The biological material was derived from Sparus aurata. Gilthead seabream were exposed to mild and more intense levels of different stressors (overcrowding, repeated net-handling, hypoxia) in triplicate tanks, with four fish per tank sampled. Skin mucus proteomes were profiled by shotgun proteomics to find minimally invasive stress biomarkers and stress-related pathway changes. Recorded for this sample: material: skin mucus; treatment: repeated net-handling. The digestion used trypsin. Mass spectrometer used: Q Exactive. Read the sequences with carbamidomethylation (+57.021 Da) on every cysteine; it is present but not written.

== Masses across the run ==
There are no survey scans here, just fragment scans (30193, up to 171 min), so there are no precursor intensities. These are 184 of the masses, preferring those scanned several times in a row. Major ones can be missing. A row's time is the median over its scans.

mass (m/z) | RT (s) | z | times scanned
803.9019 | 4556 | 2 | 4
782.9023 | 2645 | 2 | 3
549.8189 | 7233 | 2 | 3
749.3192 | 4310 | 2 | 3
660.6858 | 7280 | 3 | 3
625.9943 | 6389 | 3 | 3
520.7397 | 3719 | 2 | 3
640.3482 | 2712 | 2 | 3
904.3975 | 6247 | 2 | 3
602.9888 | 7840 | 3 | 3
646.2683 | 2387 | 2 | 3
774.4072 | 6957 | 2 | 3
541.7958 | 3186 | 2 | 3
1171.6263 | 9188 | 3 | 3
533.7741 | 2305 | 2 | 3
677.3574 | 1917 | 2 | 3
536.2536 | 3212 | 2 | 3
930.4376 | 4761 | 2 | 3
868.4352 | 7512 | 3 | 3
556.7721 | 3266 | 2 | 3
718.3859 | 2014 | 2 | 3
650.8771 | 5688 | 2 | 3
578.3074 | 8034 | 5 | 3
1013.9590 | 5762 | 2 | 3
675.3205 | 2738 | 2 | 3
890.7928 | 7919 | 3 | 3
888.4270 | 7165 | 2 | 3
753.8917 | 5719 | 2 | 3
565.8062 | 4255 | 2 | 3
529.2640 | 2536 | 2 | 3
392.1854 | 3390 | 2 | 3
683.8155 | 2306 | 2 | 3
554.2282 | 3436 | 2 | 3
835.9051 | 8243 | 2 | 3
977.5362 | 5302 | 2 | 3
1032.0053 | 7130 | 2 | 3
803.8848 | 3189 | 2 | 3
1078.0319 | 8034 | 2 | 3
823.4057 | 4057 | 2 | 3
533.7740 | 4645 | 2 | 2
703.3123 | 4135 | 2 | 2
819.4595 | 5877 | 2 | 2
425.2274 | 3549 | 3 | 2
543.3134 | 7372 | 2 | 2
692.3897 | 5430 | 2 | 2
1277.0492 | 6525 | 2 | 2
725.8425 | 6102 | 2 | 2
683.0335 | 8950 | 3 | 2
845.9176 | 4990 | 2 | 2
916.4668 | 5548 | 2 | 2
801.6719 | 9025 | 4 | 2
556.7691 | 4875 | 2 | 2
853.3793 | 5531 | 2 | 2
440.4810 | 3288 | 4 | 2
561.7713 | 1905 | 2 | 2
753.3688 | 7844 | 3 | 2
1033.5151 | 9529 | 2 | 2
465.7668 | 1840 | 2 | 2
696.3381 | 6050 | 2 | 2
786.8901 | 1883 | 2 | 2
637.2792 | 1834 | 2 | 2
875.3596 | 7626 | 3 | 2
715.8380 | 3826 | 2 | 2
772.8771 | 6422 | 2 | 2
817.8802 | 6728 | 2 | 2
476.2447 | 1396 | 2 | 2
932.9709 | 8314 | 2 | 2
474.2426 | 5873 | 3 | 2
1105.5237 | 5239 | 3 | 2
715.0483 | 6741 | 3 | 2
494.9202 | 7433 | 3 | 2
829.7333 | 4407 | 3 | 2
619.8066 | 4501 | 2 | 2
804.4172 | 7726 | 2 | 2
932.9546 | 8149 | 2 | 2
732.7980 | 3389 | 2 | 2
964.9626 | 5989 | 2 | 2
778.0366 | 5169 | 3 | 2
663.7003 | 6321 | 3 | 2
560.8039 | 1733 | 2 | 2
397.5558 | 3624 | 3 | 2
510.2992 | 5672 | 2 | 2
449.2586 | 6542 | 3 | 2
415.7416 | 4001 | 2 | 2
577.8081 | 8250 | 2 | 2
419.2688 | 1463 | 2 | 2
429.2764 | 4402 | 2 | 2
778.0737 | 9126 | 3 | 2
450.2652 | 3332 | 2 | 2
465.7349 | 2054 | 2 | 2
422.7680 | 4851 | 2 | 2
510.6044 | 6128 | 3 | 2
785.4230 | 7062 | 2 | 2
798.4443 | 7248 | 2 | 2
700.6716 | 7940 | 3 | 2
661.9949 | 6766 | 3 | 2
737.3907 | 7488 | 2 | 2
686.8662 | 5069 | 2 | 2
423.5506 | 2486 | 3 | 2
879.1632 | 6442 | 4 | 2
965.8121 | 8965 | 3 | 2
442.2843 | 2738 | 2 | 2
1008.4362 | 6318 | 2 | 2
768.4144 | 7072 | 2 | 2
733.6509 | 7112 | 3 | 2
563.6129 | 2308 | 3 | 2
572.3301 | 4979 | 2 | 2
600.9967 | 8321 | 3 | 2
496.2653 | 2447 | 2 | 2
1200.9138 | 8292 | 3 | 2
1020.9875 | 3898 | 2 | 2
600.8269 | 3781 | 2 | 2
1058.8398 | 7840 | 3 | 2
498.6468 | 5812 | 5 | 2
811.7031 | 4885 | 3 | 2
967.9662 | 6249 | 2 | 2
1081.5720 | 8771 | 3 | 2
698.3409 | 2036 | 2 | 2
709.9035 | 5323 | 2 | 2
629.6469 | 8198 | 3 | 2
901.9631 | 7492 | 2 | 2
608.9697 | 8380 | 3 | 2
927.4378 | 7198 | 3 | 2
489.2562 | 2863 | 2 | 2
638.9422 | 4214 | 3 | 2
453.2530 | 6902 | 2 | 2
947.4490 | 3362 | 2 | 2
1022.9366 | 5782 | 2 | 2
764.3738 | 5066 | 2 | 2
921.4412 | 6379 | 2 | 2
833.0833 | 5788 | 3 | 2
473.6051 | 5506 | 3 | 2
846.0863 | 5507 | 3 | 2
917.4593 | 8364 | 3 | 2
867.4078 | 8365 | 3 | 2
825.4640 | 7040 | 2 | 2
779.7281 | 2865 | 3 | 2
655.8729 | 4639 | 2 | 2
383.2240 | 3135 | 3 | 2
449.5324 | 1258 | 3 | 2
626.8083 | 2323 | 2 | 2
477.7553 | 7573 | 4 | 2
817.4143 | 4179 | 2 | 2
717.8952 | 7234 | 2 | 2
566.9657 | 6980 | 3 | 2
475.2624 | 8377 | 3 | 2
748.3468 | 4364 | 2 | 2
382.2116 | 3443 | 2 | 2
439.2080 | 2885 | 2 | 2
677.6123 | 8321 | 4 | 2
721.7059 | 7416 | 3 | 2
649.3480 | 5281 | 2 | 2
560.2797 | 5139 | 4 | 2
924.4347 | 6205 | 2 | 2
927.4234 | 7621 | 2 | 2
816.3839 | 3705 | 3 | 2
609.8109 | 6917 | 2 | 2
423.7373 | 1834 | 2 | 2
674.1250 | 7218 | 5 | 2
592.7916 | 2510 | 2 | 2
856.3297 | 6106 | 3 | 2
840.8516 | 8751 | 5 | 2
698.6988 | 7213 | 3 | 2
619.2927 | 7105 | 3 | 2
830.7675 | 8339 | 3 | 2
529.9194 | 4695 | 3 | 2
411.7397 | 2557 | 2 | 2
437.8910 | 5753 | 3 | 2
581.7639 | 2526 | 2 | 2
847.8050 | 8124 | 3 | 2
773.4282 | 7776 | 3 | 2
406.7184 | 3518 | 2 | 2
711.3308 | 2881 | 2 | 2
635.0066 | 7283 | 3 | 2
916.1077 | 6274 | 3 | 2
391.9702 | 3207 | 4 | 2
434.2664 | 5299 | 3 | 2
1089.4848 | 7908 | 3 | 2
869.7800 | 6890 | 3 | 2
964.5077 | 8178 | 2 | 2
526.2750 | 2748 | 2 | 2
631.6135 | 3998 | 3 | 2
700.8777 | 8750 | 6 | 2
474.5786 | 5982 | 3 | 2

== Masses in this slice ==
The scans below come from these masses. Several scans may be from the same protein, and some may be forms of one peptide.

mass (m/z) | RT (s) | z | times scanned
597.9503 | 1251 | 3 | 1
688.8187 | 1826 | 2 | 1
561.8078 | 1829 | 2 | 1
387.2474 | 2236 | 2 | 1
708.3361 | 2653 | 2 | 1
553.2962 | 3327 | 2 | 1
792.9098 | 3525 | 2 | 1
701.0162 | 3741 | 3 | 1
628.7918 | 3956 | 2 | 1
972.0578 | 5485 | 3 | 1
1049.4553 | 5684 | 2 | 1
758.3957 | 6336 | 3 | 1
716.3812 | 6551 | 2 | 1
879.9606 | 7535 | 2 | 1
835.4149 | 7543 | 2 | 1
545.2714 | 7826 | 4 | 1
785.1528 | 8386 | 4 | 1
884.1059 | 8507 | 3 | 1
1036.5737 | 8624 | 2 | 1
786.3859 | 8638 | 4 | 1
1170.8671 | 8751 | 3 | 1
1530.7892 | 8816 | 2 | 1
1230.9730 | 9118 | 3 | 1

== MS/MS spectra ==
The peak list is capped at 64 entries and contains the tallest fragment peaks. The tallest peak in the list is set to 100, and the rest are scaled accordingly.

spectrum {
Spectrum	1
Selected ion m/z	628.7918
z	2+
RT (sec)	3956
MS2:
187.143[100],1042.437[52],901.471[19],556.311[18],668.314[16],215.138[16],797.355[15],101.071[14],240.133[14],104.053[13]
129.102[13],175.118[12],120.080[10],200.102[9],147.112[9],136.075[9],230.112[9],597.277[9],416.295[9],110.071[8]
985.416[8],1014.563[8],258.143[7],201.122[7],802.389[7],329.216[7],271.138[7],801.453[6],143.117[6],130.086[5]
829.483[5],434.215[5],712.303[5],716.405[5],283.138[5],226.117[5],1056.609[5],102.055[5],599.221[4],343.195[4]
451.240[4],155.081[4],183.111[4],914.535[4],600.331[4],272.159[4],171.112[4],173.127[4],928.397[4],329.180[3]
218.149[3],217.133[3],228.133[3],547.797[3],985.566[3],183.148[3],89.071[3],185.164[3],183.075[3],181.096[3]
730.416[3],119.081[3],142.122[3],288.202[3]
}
What it could be:
1) TLGGMEAYCVR (high, 99%)
Ion assignments:
* 102.06 = Imm-E
* 104.05 = Imm-M
* 136.08 = Imm-Y
* 143.12 = int. LG-CO
* 171.11 = int. LG
* 175.12 = y1
* 187.14 = a2
* 215.14 = b2
* 228.13 = int. LGG
* 272.16 = b3
* 329.18 = b4
* 434.22 = y3
* 597.28 = y4
* 668.31 = y5
* 797.36 = y6
* 928.40 = y7
* 985.42 = y8
* 1042.44 = y9

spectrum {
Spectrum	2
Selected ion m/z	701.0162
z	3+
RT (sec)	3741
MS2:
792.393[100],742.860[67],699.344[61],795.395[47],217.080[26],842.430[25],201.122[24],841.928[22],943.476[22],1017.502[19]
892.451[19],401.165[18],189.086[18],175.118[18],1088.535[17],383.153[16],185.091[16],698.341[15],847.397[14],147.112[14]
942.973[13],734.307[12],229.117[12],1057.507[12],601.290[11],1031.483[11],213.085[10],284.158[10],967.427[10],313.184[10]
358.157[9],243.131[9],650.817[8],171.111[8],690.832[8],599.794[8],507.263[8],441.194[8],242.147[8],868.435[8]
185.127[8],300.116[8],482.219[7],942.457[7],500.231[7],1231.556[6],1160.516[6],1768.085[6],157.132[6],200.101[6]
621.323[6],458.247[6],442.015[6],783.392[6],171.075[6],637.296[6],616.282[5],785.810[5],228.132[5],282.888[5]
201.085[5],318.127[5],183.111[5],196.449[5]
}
What it could be:
1) SETTVVSPGTEGAPSSRPWR (high, 99%)
Ion assignments:
* 175.12 = y1
* 183.11 = int. TV-H2O
* 185.09 = int. SP
* 189.09 = a2
* 201.12 = int. TV
* 217.08 = b2
* 284.16 = int. VSP
* 300.12 = b3-H2O
* 318.13 = b3
* 401.17 = b4-H2O
* 458.25 = y3
* 500.23 = b5-H2O
* 507.26 = y9^2+
* 650.82 = y12^2+
* 690.83 = y13-NH3^2+
* 699.34 = y13^2+
* 742.86 = y14^2+
* 792.39 = y15^2+
* 841.93 = y16^2+
* 842.43 = y16^2+ isotope
* 868.44 = y7-NH3
* 892.45 = y17^2+
* 942.97 = y18^2+
* 943.48 = y18^2+ isotope
Probably co-isolated: LAQAGLLAEEEEK (2+), giving y1 147.11, b2 185.13, b3 313.18, y7 847.40, y9 1017.50, y10 1088.54

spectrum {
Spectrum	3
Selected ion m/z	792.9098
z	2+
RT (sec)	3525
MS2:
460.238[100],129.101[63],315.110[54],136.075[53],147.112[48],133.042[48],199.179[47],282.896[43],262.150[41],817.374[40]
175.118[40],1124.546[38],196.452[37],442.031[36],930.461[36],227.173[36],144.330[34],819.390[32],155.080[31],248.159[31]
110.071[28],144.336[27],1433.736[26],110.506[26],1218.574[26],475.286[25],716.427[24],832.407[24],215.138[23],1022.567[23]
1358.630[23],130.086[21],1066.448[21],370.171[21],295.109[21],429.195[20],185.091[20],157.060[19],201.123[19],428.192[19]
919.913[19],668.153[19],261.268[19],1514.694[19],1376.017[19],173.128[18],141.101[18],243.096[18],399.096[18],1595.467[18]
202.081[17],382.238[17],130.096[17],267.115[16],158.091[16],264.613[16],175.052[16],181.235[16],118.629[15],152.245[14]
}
What it could be:
1) LIAYGHITGNAPDSR (fairly high, 90%)
Ion assignments:
* 110.07 = Imm-H
* 136.08 = Imm-Y
* 158.09 = y1-NH3
* 175.12 = y1
* 199.18 = a2
* 227.17 = b2
* 262.15 = y2
* 817.37 = y8
* 930.46 = y9
* 1124.55 = y11
* 1358.63 = y13

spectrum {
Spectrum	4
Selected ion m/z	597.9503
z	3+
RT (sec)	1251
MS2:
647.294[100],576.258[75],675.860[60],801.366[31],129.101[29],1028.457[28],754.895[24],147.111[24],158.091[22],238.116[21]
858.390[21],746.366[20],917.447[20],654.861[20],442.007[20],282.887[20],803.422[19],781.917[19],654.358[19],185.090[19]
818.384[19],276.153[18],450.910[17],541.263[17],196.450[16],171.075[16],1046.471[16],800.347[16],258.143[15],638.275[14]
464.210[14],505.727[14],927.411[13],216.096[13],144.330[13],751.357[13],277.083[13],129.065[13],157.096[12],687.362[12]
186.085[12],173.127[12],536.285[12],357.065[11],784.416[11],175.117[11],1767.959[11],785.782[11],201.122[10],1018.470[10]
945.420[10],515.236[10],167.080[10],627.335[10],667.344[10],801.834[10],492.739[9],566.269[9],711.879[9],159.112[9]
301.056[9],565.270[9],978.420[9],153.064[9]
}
What it could be:
1) VTERDAEGSTVAGGGEEK (high, 99%)
Ion assignments:
* 129.10 = y1-H2O
* 147.11 = y1
* 173.13 = a2
* 186.09 = int. AGG
* 201.12 = b2
* 258.14 = y2-H2O
* 276.15 = y2
* 464.21 = b9-H2O^2+
* 576.26 = y6
* 647.29 = y7
* 746.37 = y8
* 801.37 = b7
* 858.39 = b8
* 927.41 = b9-H2O
* 945.42 = b9
* 1018.47 = a10
* 1028.46 = b10-H2O
* 1046.47 = b10

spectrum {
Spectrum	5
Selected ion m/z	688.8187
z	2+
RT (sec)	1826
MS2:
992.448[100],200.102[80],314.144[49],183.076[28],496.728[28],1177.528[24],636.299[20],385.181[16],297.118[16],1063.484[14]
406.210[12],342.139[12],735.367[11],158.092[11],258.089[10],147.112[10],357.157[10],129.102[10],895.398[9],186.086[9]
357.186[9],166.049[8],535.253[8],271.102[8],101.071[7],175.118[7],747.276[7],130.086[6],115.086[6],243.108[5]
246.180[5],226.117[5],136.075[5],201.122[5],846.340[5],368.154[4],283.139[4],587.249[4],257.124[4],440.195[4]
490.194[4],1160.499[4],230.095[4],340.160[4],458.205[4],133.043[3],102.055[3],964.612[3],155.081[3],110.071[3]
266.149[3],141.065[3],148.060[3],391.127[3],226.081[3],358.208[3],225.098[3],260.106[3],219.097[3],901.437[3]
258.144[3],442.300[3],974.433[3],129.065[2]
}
What it could be:
1) AQNAPCVTECVK (high, 99%)
Ion assignments:
* 101.07 = Imm-Q
* 102.06 = Imm-E
* 129.10 = y1-H2O
* 130.09 = y1-NH3
* 133.04 = Imm-C(cam)
* 147.11 = y1
* 158.09 = int. NA-CO
* 183.08 = b2-NH3
* 186.09 = int. NA
* 200.10 = b2
* 201.12 = int. VT
* 230.10 = int. PC-CO
* 243.11 = int. QN
* 246.18 = y2
* 258.09 = int. PC
* 260.11 = int. CV
* 283.14 = int. NAP
* 297.12 = b3-NH3
* 314.14 = b3
* 357.16 = int. PCV
* 357.19 = a4
* 368.15 = b4-NH3
* 385.18 = b4
* 391.13 = int. TEC
* 406.21 = y3
* 458.21 = int. PCVT
* 490.19 = int. CVTE
* 496.73 = y8^2+
* 535.25 = y4
* 587.25 = int. PCVTE
* 636.30 = y5
* 735.37 = y6
* 747.28 = int. PCVTEC
* 895.40 = y7
* 974.43 = y8-H2O
* 992.45 = y8
* 1063.48 = y9
* 1160.50 = y10-NH3
* 1177.53 = y10

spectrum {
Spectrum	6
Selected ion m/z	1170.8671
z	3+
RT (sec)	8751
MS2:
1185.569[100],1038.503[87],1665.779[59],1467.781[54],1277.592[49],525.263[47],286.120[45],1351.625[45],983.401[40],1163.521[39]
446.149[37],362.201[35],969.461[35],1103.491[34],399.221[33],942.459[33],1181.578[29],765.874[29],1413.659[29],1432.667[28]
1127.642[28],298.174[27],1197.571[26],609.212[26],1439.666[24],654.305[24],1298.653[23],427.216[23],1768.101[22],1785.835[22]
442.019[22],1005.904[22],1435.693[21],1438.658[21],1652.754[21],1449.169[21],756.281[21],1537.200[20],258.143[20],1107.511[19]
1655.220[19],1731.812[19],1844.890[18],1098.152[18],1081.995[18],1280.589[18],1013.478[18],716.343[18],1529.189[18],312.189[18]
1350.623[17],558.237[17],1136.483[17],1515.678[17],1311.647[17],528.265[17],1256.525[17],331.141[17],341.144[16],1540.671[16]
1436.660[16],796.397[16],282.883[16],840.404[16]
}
What it could be:
1) SLPMGCYFNIYSFGSGYEHIFPTSVEYSQK with an M+2 precursor (medium, 70%)
2) SLPMGCYFN[Deamidated]IYSFGSGYEHIFPTSVEYSQK with an M+1 precursor (very low, 20%)
Ion assignments, assuming the first:
* 258.14 = y2-NH3
* 286.12 = int. PMG
* 298.17 = b3
* 362.20 = y3
* 446.15 = int. PMGC
* 525.26 = y4
* 609.21 = int. PMGCY
* 654.31 = y5
* 756.28 = int. PMGCYF
* 840.40 = y7
* 1038.50 = y9
* 1082.00 = y19^2+
* 1103.49 = y28^3+
* 1163.52 = y20^2+
* 1185.57 = y10
* 1298.65 = y11
* 1350.62 = y23^2+
* 1540.67 = y26^2+

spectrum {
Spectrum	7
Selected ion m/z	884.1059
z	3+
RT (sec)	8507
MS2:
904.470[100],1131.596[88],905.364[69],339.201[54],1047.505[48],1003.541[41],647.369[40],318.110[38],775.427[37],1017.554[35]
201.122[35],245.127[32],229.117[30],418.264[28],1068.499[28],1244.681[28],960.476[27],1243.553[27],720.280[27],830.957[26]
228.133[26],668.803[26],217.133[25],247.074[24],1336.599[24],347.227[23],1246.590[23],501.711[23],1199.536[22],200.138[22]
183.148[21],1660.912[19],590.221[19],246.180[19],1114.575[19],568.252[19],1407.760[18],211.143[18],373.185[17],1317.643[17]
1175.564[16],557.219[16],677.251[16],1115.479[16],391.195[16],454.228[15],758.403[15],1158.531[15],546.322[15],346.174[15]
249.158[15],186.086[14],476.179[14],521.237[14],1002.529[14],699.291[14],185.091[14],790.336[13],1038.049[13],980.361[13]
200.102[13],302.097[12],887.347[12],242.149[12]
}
What it could be:
1) VESNCSLDPLQYLNIEQTQATVK (high, 99%)
Ion assignments:
* 183.15 = int. PL-CO
* 200.10 = int. QA
* 200.14 = int. LN-CO
* 201.12 = a2
* 211.14 = int. PL
* 228.13 = int. LN
* 229.12 = b2
* 242.15 = int. LQ
* 246.18 = y2
* 339.20 = int. PLQ
* 347.23 = y3
* 391.20 = int. YLN
* 418.26 = y4
* 454.23 = int. DPLQ
* 476.18 = int. CSLD
* 546.32 = y5
* 590.22 = b5
* 647.37 = y6
* 677.25 = b6
* 758.40 = y7-NH3
* 775.43 = y7
* 790.34 = b7
* 887.35 = b8-H2O
* 904.47 = y8
* 905.36 = b8
* 1017.55 = y9
* 1114.58 = y10-NH3
* 1131.60 = y10
* 1243.55 = b11
* 1244.68 = y11
Probably co-isolated: DMAIHMADTFIDQMK (2+), giving b2 247.07, b3 318.11, y4 521.24, b5 568.25, b6 699.29, y9 1068.50, y10 1199.54, y11 1336.60

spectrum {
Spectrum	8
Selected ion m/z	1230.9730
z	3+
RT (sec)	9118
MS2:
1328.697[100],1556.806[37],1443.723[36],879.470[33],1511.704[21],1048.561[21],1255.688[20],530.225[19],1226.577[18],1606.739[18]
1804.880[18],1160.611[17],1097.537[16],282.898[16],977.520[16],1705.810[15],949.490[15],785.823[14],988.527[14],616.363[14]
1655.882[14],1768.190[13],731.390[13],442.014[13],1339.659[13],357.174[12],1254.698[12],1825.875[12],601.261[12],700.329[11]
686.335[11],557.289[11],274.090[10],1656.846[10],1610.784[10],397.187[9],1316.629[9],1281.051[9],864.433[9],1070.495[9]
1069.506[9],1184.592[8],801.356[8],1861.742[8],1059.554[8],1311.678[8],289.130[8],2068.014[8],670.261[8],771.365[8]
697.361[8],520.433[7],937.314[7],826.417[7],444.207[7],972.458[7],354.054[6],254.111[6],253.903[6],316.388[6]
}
What it could be:
1) VVSQYSSLLAPMSVDAVMRVIDPATATGVDLQDIK with an M+1 precursor (fairly high, 90%)
Ion assignments:
* 357.17 = int. DLQ
* 530.23 = int. PMSVD
* 601.26 = int. PMSVDA
* 616.36 = y5
* 731.39 = y6
* 864.43 = b8
* 977.52 = b9
* 988.53 = y9
* 1048.56 = b10
* 1059.55 = y10
* 1160.61 = y11
* 1311.68 = y13-NH3
* 1328.70 = y13
* 1443.72 = y14
* 1556.81 = y15
* 1655.88 = y16

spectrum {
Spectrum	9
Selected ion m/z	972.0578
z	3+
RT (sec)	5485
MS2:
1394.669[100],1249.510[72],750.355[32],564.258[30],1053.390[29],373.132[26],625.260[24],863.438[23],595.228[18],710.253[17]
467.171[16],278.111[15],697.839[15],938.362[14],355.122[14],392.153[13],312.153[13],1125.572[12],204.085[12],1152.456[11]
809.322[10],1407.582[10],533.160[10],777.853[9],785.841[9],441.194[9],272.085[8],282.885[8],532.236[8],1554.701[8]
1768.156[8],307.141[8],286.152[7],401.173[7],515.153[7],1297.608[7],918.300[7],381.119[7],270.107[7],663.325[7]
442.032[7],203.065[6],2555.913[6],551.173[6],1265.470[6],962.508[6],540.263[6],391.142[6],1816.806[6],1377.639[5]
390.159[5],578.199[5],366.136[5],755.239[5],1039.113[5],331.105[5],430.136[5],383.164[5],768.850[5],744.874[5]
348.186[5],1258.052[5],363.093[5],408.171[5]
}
What it could be:
1) YNNYGCYCGLGGQGTPVDEVDQCCK (high, 99%)
Ion assignments:
* 278.11 = b2
* 307.14 = y2
* 312.15 = int. PVD
* 381.12 = int. YGC
* 392.15 = b3
* 441.19 = int. PVDE
* 467.17 = y3
* 540.26 = int. PVDEV
* 578.20 = y4-NH3
* 595.23 = y4
* 625.26 = y10^2+
* 710.25 = y5
* 755.24 = b6-NH3
* 809.32 = y6
* 918.30 = b7-NH3
* 938.36 = y7
* 1053.39 = y8
* 1152.46 = y9
* 1249.51 = y10
* 1265.47 = b10
* 1407.58 = y12
Probably co-isolated: DSSTCPGDYVLSVSENSK (2+), giving b2 203.07, y3 348.19, b4 391.14, b5 551.17, y5 564.26, y6 663.33, y7 750.36, y8 863.44, y9 962.51, y10 1125.57, y12 1297.61, y13 1394.67, y14 1554.70

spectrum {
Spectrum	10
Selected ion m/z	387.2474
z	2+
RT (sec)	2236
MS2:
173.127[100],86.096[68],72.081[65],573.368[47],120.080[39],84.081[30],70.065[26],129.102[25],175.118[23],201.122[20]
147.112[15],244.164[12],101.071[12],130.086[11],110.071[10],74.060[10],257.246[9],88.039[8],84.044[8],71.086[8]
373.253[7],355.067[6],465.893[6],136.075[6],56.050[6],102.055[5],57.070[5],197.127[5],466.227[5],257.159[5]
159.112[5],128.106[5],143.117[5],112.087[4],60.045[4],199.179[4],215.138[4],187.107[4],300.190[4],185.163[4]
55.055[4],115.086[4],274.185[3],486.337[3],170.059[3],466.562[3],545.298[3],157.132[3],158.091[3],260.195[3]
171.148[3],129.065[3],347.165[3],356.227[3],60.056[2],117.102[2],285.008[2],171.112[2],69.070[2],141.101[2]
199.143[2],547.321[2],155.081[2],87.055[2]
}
What it could be:
1) TVSIVVR (high, 99%)
Ion assignments:
* 60.05 = Imm-S
* 72.08 = Imm-V
* 74.06 = a1
* 86.10 = Imm-L/I
* 112.09 = Imm-R-NH3
* 158.09 = y1-NH3
* 159.11 = int. VS-CO
* 171.15 = int. VV-CO
* 173.13 = a2
* 175.12 = y1
* 187.11 = int. VS
* 199.14 = int. VV
* 201.12 = b2
* 257.16 = y2-NH3
* 274.19 = y2
* 300.19 = int. VSI
* 356.23 = y3-NH3
* 373.25 = y3
* 486.34 = y4
* 573.37 = y5

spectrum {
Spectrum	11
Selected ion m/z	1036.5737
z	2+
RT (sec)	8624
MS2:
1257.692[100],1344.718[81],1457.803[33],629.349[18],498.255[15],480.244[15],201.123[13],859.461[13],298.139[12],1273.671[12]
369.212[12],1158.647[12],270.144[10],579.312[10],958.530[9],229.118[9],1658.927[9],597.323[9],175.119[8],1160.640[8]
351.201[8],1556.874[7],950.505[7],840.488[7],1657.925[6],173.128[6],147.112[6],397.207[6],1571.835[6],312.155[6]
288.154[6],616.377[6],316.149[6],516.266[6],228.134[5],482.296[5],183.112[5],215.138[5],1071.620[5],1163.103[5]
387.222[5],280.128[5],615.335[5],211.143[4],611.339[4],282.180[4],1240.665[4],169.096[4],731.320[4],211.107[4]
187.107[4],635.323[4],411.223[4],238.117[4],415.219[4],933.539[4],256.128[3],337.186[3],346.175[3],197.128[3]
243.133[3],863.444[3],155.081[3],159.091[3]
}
What it could be:
1) EVSVTVLSPPITTLFQGQR (low, 50%)
2) EVSVTVISPPITTLFQGQR (low, 50%)
Ion assignments, assuming the first:
* 169.10 = int. VS-H2O
* 175.12 = y1
* 187.11 = int. VS
* 197.13 = int. IT-H2O
* 201.12 = a2
* 211.11 = b2-H2O
* 211.14 = int. PI
* 215.14 = int. IT
* 229.12 = b2
* 288.15 = a3
* 298.14 = b3-H2O
* 316.15 = b3
* 387.22 = a4
* 397.21 = b4-H2O
* 415.22 = b4
* 498.26 = b5-H2O
* 516.27 = b5
* 597.32 = b6-H2O
* 615.34 = b6
* 629.35 = y11^2+
* 635.32 = y5
* 950.51 = y8
* 1160.64 = y10
* 1240.67 = y11-NH3
* 1257.69 = y11
* 1344.72 = y12
* 1457.80 = y13
* 1556.87 = y14
* 1657.93 = y15
* 1658.93 = y15 isotope

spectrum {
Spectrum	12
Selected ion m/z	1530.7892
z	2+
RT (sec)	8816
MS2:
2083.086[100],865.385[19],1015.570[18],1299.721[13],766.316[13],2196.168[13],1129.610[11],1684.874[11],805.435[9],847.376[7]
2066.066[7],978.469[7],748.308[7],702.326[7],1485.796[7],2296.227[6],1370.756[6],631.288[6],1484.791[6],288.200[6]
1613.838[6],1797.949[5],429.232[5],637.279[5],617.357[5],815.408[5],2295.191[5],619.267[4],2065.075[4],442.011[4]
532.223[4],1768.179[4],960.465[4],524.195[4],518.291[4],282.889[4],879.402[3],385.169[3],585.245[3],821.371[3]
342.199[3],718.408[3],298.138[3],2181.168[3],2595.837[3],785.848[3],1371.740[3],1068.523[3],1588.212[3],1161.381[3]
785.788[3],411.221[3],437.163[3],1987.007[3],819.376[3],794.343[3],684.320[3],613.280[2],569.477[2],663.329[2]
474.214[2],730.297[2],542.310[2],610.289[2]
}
What it could be:
1) AYSDSLEVIPSTLAENAGLNPISTVTELR (high, 99%)
Ion assignments:
* 288.20 = y2
* 342.20 = int. LEV
* 429.23 = int. SLEV
* 437.16 = b4
* 518.29 = y4
* 524.20 = b5
* 617.36 = y5
* 619.27 = b6-H2O
* 637.28 = b6
* 718.41 = y6
* 748.31 = b7-H2O
* 766.32 = b7
* 805.44 = y7
* 847.38 = b8-H2O
* 865.39 = b8
* 960.47 = b9-H2O
* 978.47 = b9
* 1015.57 = y9
* 1129.61 = y10
* 1299.72 = y12
* 1370.76 = y13
* 1484.79 = y14
* 1485.80 = y14 isotope
* 1613.84 = y15
* 1684.87 = y16
* 1797.95 = y17
* 2065.08 = y20-H2O
* 2066.07 = y20-NH3
* 2083.09 = y20
* 2196.17 = y21

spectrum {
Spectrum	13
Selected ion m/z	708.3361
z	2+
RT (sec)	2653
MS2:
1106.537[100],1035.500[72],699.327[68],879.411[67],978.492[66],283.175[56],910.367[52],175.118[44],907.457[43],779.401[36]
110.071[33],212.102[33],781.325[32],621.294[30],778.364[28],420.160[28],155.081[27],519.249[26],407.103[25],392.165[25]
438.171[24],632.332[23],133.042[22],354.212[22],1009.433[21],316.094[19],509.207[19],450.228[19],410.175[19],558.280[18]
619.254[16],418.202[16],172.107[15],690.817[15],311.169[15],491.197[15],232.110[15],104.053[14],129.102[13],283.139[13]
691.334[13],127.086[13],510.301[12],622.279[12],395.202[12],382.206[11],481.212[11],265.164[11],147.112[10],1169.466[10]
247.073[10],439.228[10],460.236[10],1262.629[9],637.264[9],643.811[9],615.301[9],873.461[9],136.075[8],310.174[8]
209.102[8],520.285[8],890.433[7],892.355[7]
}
What it could be:
1) EGGGHAQFITGADR (high, 99%)
Ion assignments:
* 110.07 = Imm-H
* 175.12 = y1
* 410.18 = a5
* 418.20 = y4
* 420.16 = b5-H2O
* 438.17 = b5
* 481.21 = a6
* 491.20 = b6-H2O
* 509.21 = b6
* 519.25 = y5
* 558.28 = y10^2+
* 615.30 = y12^2+
* 619.25 = b7-H2O
* 632.33 = y6
* 637.26 = b7
* 643.81 = y13^2+
* 699.33 = precursor-H2O^2+
* 779.40 = y7
* 879.41 = b9-H2O
* 890.43 = y8-NH3
* 907.46 = y8
* 978.49 = y9

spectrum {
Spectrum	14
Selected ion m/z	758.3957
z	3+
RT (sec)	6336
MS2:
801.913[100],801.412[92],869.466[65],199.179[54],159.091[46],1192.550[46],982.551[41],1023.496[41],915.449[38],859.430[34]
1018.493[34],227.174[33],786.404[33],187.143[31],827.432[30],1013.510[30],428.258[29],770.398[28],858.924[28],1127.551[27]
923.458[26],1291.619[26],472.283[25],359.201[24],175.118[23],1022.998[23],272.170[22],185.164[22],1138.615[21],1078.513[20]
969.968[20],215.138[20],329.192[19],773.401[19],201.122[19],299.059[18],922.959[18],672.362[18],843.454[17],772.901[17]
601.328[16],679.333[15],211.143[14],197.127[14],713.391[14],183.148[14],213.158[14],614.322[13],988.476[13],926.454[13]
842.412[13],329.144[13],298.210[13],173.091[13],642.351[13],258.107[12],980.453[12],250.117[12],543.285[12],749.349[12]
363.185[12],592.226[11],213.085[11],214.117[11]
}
What it could be:
1) KPTLSDQVIVNYENAELSPR (high, 99%)
Ion assignments:
* 175.12 = y1
* 272.17 = y2
* 359.20 = y3
* 472.28 = y4
* 601.33 = y5
* 672.36 = y6
* 770.40 = b7
* 786.40 = y7
* 801.41 = b14^2+
* 801.91 = b14^2+ isotope
* 869.47 = b8
* 915.45 = y8
* 982.55 = b9
* 1078.51 = y9
* 1192.55 = y10
* 1291.62 = y11

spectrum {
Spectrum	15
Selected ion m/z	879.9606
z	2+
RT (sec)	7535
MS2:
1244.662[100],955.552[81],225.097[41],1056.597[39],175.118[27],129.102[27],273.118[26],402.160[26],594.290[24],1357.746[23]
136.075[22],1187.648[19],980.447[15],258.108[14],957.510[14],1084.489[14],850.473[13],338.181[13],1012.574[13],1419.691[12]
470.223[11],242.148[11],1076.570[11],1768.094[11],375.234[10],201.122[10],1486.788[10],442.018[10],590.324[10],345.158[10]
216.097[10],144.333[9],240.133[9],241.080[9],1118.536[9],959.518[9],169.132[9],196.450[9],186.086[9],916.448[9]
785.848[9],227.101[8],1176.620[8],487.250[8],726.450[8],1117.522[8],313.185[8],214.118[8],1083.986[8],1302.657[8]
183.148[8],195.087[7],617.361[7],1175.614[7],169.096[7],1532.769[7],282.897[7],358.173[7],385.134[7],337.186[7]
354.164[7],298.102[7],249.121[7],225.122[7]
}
What it could be:
1) SGQELGMTPLQELSLR (high, 99%)
Ion assignments:
* 175.12 = y1
* 186.09 = int. GQ
* 201.12 = int. LS
* 242.15 = int. LQ
* 258.11 = int. QE
* 273.12 = b3
* 375.23 = y3
* 385.13 = b4-NH3
* 402.16 = b4
* 617.36 = y5
* 955.55 = y8
* 1056.60 = y9
* 1187.65 = y10
* 1244.66 = y11
* 1357.75 = y12
* 1486.79 = y13

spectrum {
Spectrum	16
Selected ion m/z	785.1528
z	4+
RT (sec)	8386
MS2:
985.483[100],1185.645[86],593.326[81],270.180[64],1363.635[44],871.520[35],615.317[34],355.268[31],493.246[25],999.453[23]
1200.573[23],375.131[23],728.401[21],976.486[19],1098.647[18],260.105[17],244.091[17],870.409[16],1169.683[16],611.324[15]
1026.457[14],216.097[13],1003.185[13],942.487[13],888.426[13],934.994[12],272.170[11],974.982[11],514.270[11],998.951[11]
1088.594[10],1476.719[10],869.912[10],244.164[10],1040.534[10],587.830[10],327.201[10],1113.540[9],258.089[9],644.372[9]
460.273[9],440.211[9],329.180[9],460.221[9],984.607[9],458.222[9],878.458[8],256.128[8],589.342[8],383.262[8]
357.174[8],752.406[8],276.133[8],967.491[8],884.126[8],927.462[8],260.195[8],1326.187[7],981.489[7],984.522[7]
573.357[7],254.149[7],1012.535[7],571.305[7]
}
What it could be:
1) MGADLGGTEILKPLQHIYSQPCITNQPR (high, 99%)
Ion assignments:
* 216.10 = int. GGT
* 244.09 = int. GAD
* 260.11 = b3
* 272.17 = y2
* 329.18 = int. ITN
* 355.27 = int. ILK
* 357.17 = int. GADL
* 375.13 = b4
* 493.25 = y8^2+
* 514.27 = y4
* 589.34 = int. PLQHI
* 615.32 = y5
* 728.40 = y6
* 752.41 = int. PLQHIY
* 884.13 = y23^3+
* 888.43 = y7
* 976.49 = y16^2+
* 985.48 = y8
* 1040.53 = y17^2+
* 1113.54 = y9
* 1200.57 = y10
* 1363.64 = y11
* 1476.72 = y12

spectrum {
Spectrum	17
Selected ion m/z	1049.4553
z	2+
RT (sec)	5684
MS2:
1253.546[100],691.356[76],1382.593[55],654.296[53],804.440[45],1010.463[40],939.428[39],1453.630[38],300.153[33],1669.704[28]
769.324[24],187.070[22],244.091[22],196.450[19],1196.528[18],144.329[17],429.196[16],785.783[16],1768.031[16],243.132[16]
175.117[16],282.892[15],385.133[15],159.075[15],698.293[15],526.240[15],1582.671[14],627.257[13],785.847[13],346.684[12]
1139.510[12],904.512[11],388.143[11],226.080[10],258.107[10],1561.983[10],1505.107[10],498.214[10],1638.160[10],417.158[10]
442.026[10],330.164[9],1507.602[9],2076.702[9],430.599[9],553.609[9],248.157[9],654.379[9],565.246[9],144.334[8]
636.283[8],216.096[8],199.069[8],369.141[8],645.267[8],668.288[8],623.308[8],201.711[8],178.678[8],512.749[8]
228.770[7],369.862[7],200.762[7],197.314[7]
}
What it could be:
1) DALESEAEGGEAGLDQGMYR (high, 99%)
Ion assignments:
* 159.08 = a2
* 175.12 = y1
* 187.07 = b2
* 216.10 = int. DQ-CO
* 243.13 = int. LE
* 244.09 = int. DQ
* 258.11 = int. AEG
* 300.15 = b3
* 330.16 = int. LES
* 417.16 = int. ESEA
* 429.20 = b4
* 498.21 = b5-H2O
* 526.24 = y4
* 627.26 = b6-H2O
* 645.27 = b6
* 654.30 = y5
* 698.29 = b7-H2O
* 769.32 = y6
* 939.43 = y8
* 1010.46 = y9
* 1139.51 = y10
* 1196.53 = y11
* 1253.55 = y12
* 1382.59 = y13
* 1453.63 = y14
* 1582.67 = y15
* 1669.70 = y16

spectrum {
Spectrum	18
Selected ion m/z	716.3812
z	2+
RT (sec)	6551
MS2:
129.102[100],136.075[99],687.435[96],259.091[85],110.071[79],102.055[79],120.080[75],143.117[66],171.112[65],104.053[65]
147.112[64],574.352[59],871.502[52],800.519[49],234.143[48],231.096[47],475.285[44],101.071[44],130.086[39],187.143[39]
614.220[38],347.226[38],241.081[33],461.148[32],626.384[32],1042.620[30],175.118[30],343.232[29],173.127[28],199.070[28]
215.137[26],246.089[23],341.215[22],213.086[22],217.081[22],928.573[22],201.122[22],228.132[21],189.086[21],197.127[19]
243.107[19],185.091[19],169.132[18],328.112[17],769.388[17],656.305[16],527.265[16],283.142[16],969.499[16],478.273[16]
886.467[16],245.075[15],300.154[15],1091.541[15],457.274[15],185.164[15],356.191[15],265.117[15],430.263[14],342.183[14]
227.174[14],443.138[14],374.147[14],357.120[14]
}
What it could be: no confident match

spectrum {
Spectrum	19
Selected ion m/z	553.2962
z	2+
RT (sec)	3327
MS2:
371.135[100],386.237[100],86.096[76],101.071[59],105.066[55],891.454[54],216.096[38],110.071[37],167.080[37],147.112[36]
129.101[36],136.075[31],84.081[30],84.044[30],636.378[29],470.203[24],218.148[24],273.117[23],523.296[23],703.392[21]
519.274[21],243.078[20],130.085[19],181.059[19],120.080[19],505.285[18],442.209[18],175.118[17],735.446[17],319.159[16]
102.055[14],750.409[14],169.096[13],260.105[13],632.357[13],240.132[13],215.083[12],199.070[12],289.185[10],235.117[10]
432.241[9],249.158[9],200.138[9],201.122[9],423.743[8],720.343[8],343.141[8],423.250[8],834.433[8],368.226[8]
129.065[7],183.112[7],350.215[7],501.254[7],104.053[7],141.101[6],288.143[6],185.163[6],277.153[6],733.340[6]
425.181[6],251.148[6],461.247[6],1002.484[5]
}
What it could be:
1) [Gln->pyro-Glu]-QMQVLHPAAK (high, 99%)
Ion assignments:
* 84.04 = a1
* 84.08 = Imm-K-NH3
* 86.10 = Imm-L/I
* 101.07 = Imm-Q
* 104.05 = Imm-M
* 110.07 = Imm-H
* 129.10 = y1-H2O
* 130.09 = y1-NH3
* 141.10 = int. PA-CO
* 147.11 = y1
* 169.10 = int. PA
* 200.14 = y2-H2O
* 201.12 = y2-NH3
* 215.08 = a2
* 218.15 = y2
* 235.12 = int. HP
* 240.13 = int. PAA
* 243.08 = b2
* 251.15 = int. LH
* 260.11 = int. MQ
* 289.19 = y3
* 343.14 = a3
* 350.22 = int. VLH
* 368.23 = y7^2+
* 371.14 = b3
* 386.24 = y4
* 423.74 = y8-NH3^2+
* 442.21 = a4
* 470.20 = b4
* 523.30 = y5
* 636.38 = y6
* 720.34 = b6
* 735.45 = y7
Probably co-isolated: SQGMALSLGDK (2+), giving b2 216.10, b3 273.12, y3 319.16, y4 432.24, y5 519.27, y6 632.36, y7 703.39, y8 834.43, y9 891.45

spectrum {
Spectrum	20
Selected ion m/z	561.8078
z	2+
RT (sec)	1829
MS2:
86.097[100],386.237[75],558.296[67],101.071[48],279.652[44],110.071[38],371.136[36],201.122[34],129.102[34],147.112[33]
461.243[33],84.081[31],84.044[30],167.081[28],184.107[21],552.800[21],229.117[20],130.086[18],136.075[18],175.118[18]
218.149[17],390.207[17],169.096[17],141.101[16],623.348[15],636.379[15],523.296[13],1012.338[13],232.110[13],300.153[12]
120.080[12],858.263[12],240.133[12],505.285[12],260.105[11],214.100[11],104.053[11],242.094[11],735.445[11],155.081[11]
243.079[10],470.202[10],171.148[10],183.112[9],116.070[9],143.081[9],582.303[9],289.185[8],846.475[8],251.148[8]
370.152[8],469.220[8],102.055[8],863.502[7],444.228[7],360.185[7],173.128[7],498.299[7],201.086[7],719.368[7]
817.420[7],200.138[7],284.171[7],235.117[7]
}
Against scan 19, the neutral mass is about 17.02 Da heavier. Recurring here: scan 19's y1, y2, y3, y4, y5, y6 and y7. Shifted by that mass: that scan's b2 to 260.11.
What it could be:
1) QMQVLHPAAK (high, 99%)
Ion assignments:
* 84.04 = Imm-Q-NH3
* 84.08 = Imm-K-NH3
* 86.10 = Imm-L/I
* 101.07 = a1
* 104.05 = Imm-M
* 110.07 = Imm-H
* 129.10 = y1-H2O
* 130.09 = y1-NH3
* 141.10 = int. PA-CO
* 143.08 = int. AA
* 147.11 = y1
* 169.10 = int. PA
* 200.14 = y2-H2O
* 201.12 = y2-NH3
* 218.15 = y2
* 232.11 = a2
* 235.12 = int. HP
* 240.13 = int. PAA
* 242.09 = b2-H2O
* 243.08 = b2-NH3
* 251.15 = int. LH
* 260.11 = b2
* 289.19 = y3
* 360.19 = b6-H2O^2+
* 370.15 = b3-H2O
* 371.14 = b3-NH3
* 386.24 = y4
* 444.23 = b8-H2O^2+
* 469.22 = b4-H2O
* 470.20 = b4-NH3
* 523.30 = y5
* 552.80 = precursor-H2O^2+
* 582.30 = b5-H2O
* 636.38 = y6
* 719.37 = b6-H2O
* 735.45 = y7
* 846.48 = y8-NH3
* 863.50 = y8

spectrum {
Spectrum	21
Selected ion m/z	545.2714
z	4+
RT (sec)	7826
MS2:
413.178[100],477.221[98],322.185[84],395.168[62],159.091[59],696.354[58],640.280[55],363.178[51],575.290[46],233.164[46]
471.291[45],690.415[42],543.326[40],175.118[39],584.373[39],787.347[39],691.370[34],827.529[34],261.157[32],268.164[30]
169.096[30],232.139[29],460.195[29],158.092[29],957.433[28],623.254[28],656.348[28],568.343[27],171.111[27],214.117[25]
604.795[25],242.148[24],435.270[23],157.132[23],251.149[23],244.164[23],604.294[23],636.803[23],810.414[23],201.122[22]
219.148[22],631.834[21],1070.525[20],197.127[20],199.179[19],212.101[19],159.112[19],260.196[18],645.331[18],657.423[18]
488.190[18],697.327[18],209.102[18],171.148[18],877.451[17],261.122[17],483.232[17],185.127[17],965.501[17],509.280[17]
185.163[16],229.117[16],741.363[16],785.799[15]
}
What it could be:
1) LAHLTDMRPNLEFYNMGR (high, 99%)
Ion assignments:
* 157.13 = a2
* 158.09 = y1-NH3
* 175.12 = y1
* 185.13 = b2
* 232.14 = y2
* 322.19 = b3
* 363.18 = y3
* 435.27 = b4
* 460.20 = y4-NH3
* 477.22 = y4
* 575.29 = b10^2+
* 623.25 = y5-NH3
* 631.83 = b11^2+
* 640.28 = y5
* 696.35 = b12^2+
* 787.35 = y6

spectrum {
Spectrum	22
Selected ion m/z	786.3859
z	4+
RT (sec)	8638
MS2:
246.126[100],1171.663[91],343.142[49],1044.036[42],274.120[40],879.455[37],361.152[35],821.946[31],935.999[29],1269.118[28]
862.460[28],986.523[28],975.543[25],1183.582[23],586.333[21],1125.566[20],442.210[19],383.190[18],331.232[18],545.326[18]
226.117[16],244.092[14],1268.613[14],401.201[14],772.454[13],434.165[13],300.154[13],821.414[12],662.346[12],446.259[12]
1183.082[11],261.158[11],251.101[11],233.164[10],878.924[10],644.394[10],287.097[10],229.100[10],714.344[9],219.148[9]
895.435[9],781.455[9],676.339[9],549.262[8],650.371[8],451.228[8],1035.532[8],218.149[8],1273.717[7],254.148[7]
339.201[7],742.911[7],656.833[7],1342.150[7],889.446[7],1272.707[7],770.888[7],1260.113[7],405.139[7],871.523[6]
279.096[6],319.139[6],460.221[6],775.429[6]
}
What it could be:
1) CLSVFGNDYDTLDGTGVRDYIHVVDLAK (high, 99%)
Ion assignments:
* 218.15 = y2
* 246.13 = a2
* 251.10 = int. DY-CO
* 261.16 = y7^3+
* 274.12 = b2
* 279.10 = int. DY
* 287.10 = int. GND
* 300.15 = int. DLA
* 319.14 = int. FGN
* 331.23 = y3
* 343.14 = b3-H2O
* 361.15 = b3
* 434.17 = int. FGND
* 442.21 = b4-H2O
* 446.26 = y4
* 451.23 = int. HVVD
* 460.22 = b4
* 545.33 = y5
* 644.39 = y6
* 742.91 = y13^2+
* 781.46 = y7
* 821.95 = y15^2+
* 879.46 = y16^2+
* 936.00 = y17^2+
* 986.52 = y18^2+
* 1035.53 = y19-NH3^2+
* 1044.04 = y19^2+
* 1125.57 = y20^2+
* 1183.08 = y21^2+
* 1183.58 = y21^2+ isotope
* 1268.61 = y23^2+
* 1269.12 = y23^2+ isotope
* 1342.15 = y24^2+

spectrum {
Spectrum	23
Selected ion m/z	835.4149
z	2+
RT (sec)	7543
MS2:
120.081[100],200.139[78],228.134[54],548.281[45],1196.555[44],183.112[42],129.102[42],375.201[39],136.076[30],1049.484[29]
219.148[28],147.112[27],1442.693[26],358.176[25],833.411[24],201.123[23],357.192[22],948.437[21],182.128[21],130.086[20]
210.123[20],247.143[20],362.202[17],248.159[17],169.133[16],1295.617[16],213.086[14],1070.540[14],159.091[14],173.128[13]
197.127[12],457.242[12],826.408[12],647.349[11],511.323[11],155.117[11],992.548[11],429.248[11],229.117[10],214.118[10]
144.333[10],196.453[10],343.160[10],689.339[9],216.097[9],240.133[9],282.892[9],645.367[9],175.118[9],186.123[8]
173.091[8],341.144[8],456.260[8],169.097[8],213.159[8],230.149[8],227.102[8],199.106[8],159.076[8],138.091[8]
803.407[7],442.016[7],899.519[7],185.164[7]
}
What it could be:
1) QVFVFTDGEVWNTK (high, 99%)
Ion assignments:
* 120.08 = Imm-F
* 129.10 = y1-H2O
* 130.09 = y1-NH3
* 147.11 = y1
* 159.09 = Imm-W
* 200.14 = a2
* 201.12 = int. EV-CO
* 210.12 = b2-H2O
* 216.10 = int. NT
* 219.15 = int. VF-CO
* 228.13 = b2
* 229.12 = int. EV
* 230.15 = y2-H2O
* 247.14 = int. VF
* 248.16 = y2
* 357.19 = b3-H2O
* 358.18 = b3-NH3
* 362.20 = y3
* 375.20 = b3
* 456.26 = b4-H2O
* 457.24 = b4-NH3
* 548.28 = y4
* 647.35 = y5
* 826.41 = precursor-H2O^2+
* 833.41 = y7
* 948.44 = y8
* 1049.48 = y9
* 1196.56 = y10
* 1295.62 = y11
* 1442.69 = y12

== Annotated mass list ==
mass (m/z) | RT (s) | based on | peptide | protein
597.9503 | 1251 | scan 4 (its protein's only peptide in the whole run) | VTERDAEGSTVAGGGEEK | si:dkeyp-68b7.12 (rests on one peptide)
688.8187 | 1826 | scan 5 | AQNAPCVTECVK | a variant or close relative of von Willebrand factor A domain-containing protein 5A-like (A0A671W736)
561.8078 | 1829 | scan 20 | QMQVLHPAAK | CCT4
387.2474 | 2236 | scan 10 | TVSIVVR | CCT4
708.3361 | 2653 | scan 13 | EGGGHAQFITGADR | von Willebrand factor A domain-containing protein 5A-like (A0A671W736)
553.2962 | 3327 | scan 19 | [Gln->pyro-Glu]-QMQVLHPAAK | CCT4
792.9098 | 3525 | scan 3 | LIAYGHITGNAPDSR | ARFGEF2
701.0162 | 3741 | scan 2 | SETTVVSPGTEGAPSSRPWR | LIM domain and actin-binding protein 1-like (A0A671YEX2)
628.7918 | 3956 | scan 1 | TLGGMEAYCVR | CCT4
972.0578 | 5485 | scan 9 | YNNYGCYCGLGGQGTPVDEVDQCCK | Phospholipase A2 (A0A671U4Y5)
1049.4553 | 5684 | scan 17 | DALESEAEGGEAGLDQGMYR | ARFGEF2
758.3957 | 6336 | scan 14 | KPTLSDQVIVNYENAELSPR | si:ch211-175m2.5
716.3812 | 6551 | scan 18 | no label | -
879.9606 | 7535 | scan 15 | SGQELGMTPLQELSLR | ARFGEF2
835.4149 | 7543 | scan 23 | QVFVFTDGEVWNTK | a variant or close relative of von Willebrand factor A domain-containing protein 5A-like (A0A671W736)
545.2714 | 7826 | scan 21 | LAHLTDMRPNLEFYNMGR | si:ch211-175m2.5
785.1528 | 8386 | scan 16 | MGADLGGTEILKPLQHIYSQPCITNQPR | a variant or close relative of von Willebrand factor A domain-containing protein 5A-like (A0A671W736)
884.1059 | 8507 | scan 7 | VESNCSLDPLQYLNIEQTQATVK | a variant or close relative of von Willebrand factor A domain-containing protein 5A-like (A0A671W736)
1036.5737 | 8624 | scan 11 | EVSVTVLSPPITTLFQGQR (I or L uncertain) | a variant or close relative of von Willebrand factor A domain-containing protein 5A-like (A0A671W736)
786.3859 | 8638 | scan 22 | CLSVFGNDYDTLDGTGVRDYIHVVDLAK | GALE
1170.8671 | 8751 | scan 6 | SLPMGCYFNIYSFGSGYEHIFPTSVEYSQK with an M+2 precursor (uncertain) | a variant or close relative of von Willebrand factor A domain-containing protein 5A-like (A0A671W736)
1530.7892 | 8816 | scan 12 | AYSDSLEVIPSTLAENAGLNPISTVTELR | CCT4
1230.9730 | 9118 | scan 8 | VVSQYSSLLAPMSVDAVMRVIDPATATGVDLQDIK with an M+1 precursor | CCT4

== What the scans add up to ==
- Scans 1, 8, 10, 12, 19 and 20: 5 peptides of T-complex protein 1 subunit delta (CCT4, A0A671TEU4). These scans cover residues 82-91, 177-211, 387-393 and 444-483 of its 541 residues.
- Scans 3, 15 and 17: 3 peptides of ARF guanine nucleotide exchange factor 2 (ARFGEF2, A0A671WX18). These scans cover residues 111-125, 605-620 and 1650-1669 of its 1846 residues.
- Scans 5, 6, 7, 11, 13, 16 and 23: 7 peptides of von Willebrand factor A domain-containing protein 5A-like (LOC115566878, A0A671W736) or of its close relatives.
- Scans 14 and 21: 2 peptides of Si:ch211-175m2.5 (si:ch211-175m2.5, A0A671VQT3). These scans cover residues 150-169 and 220-237 of its 252 residues.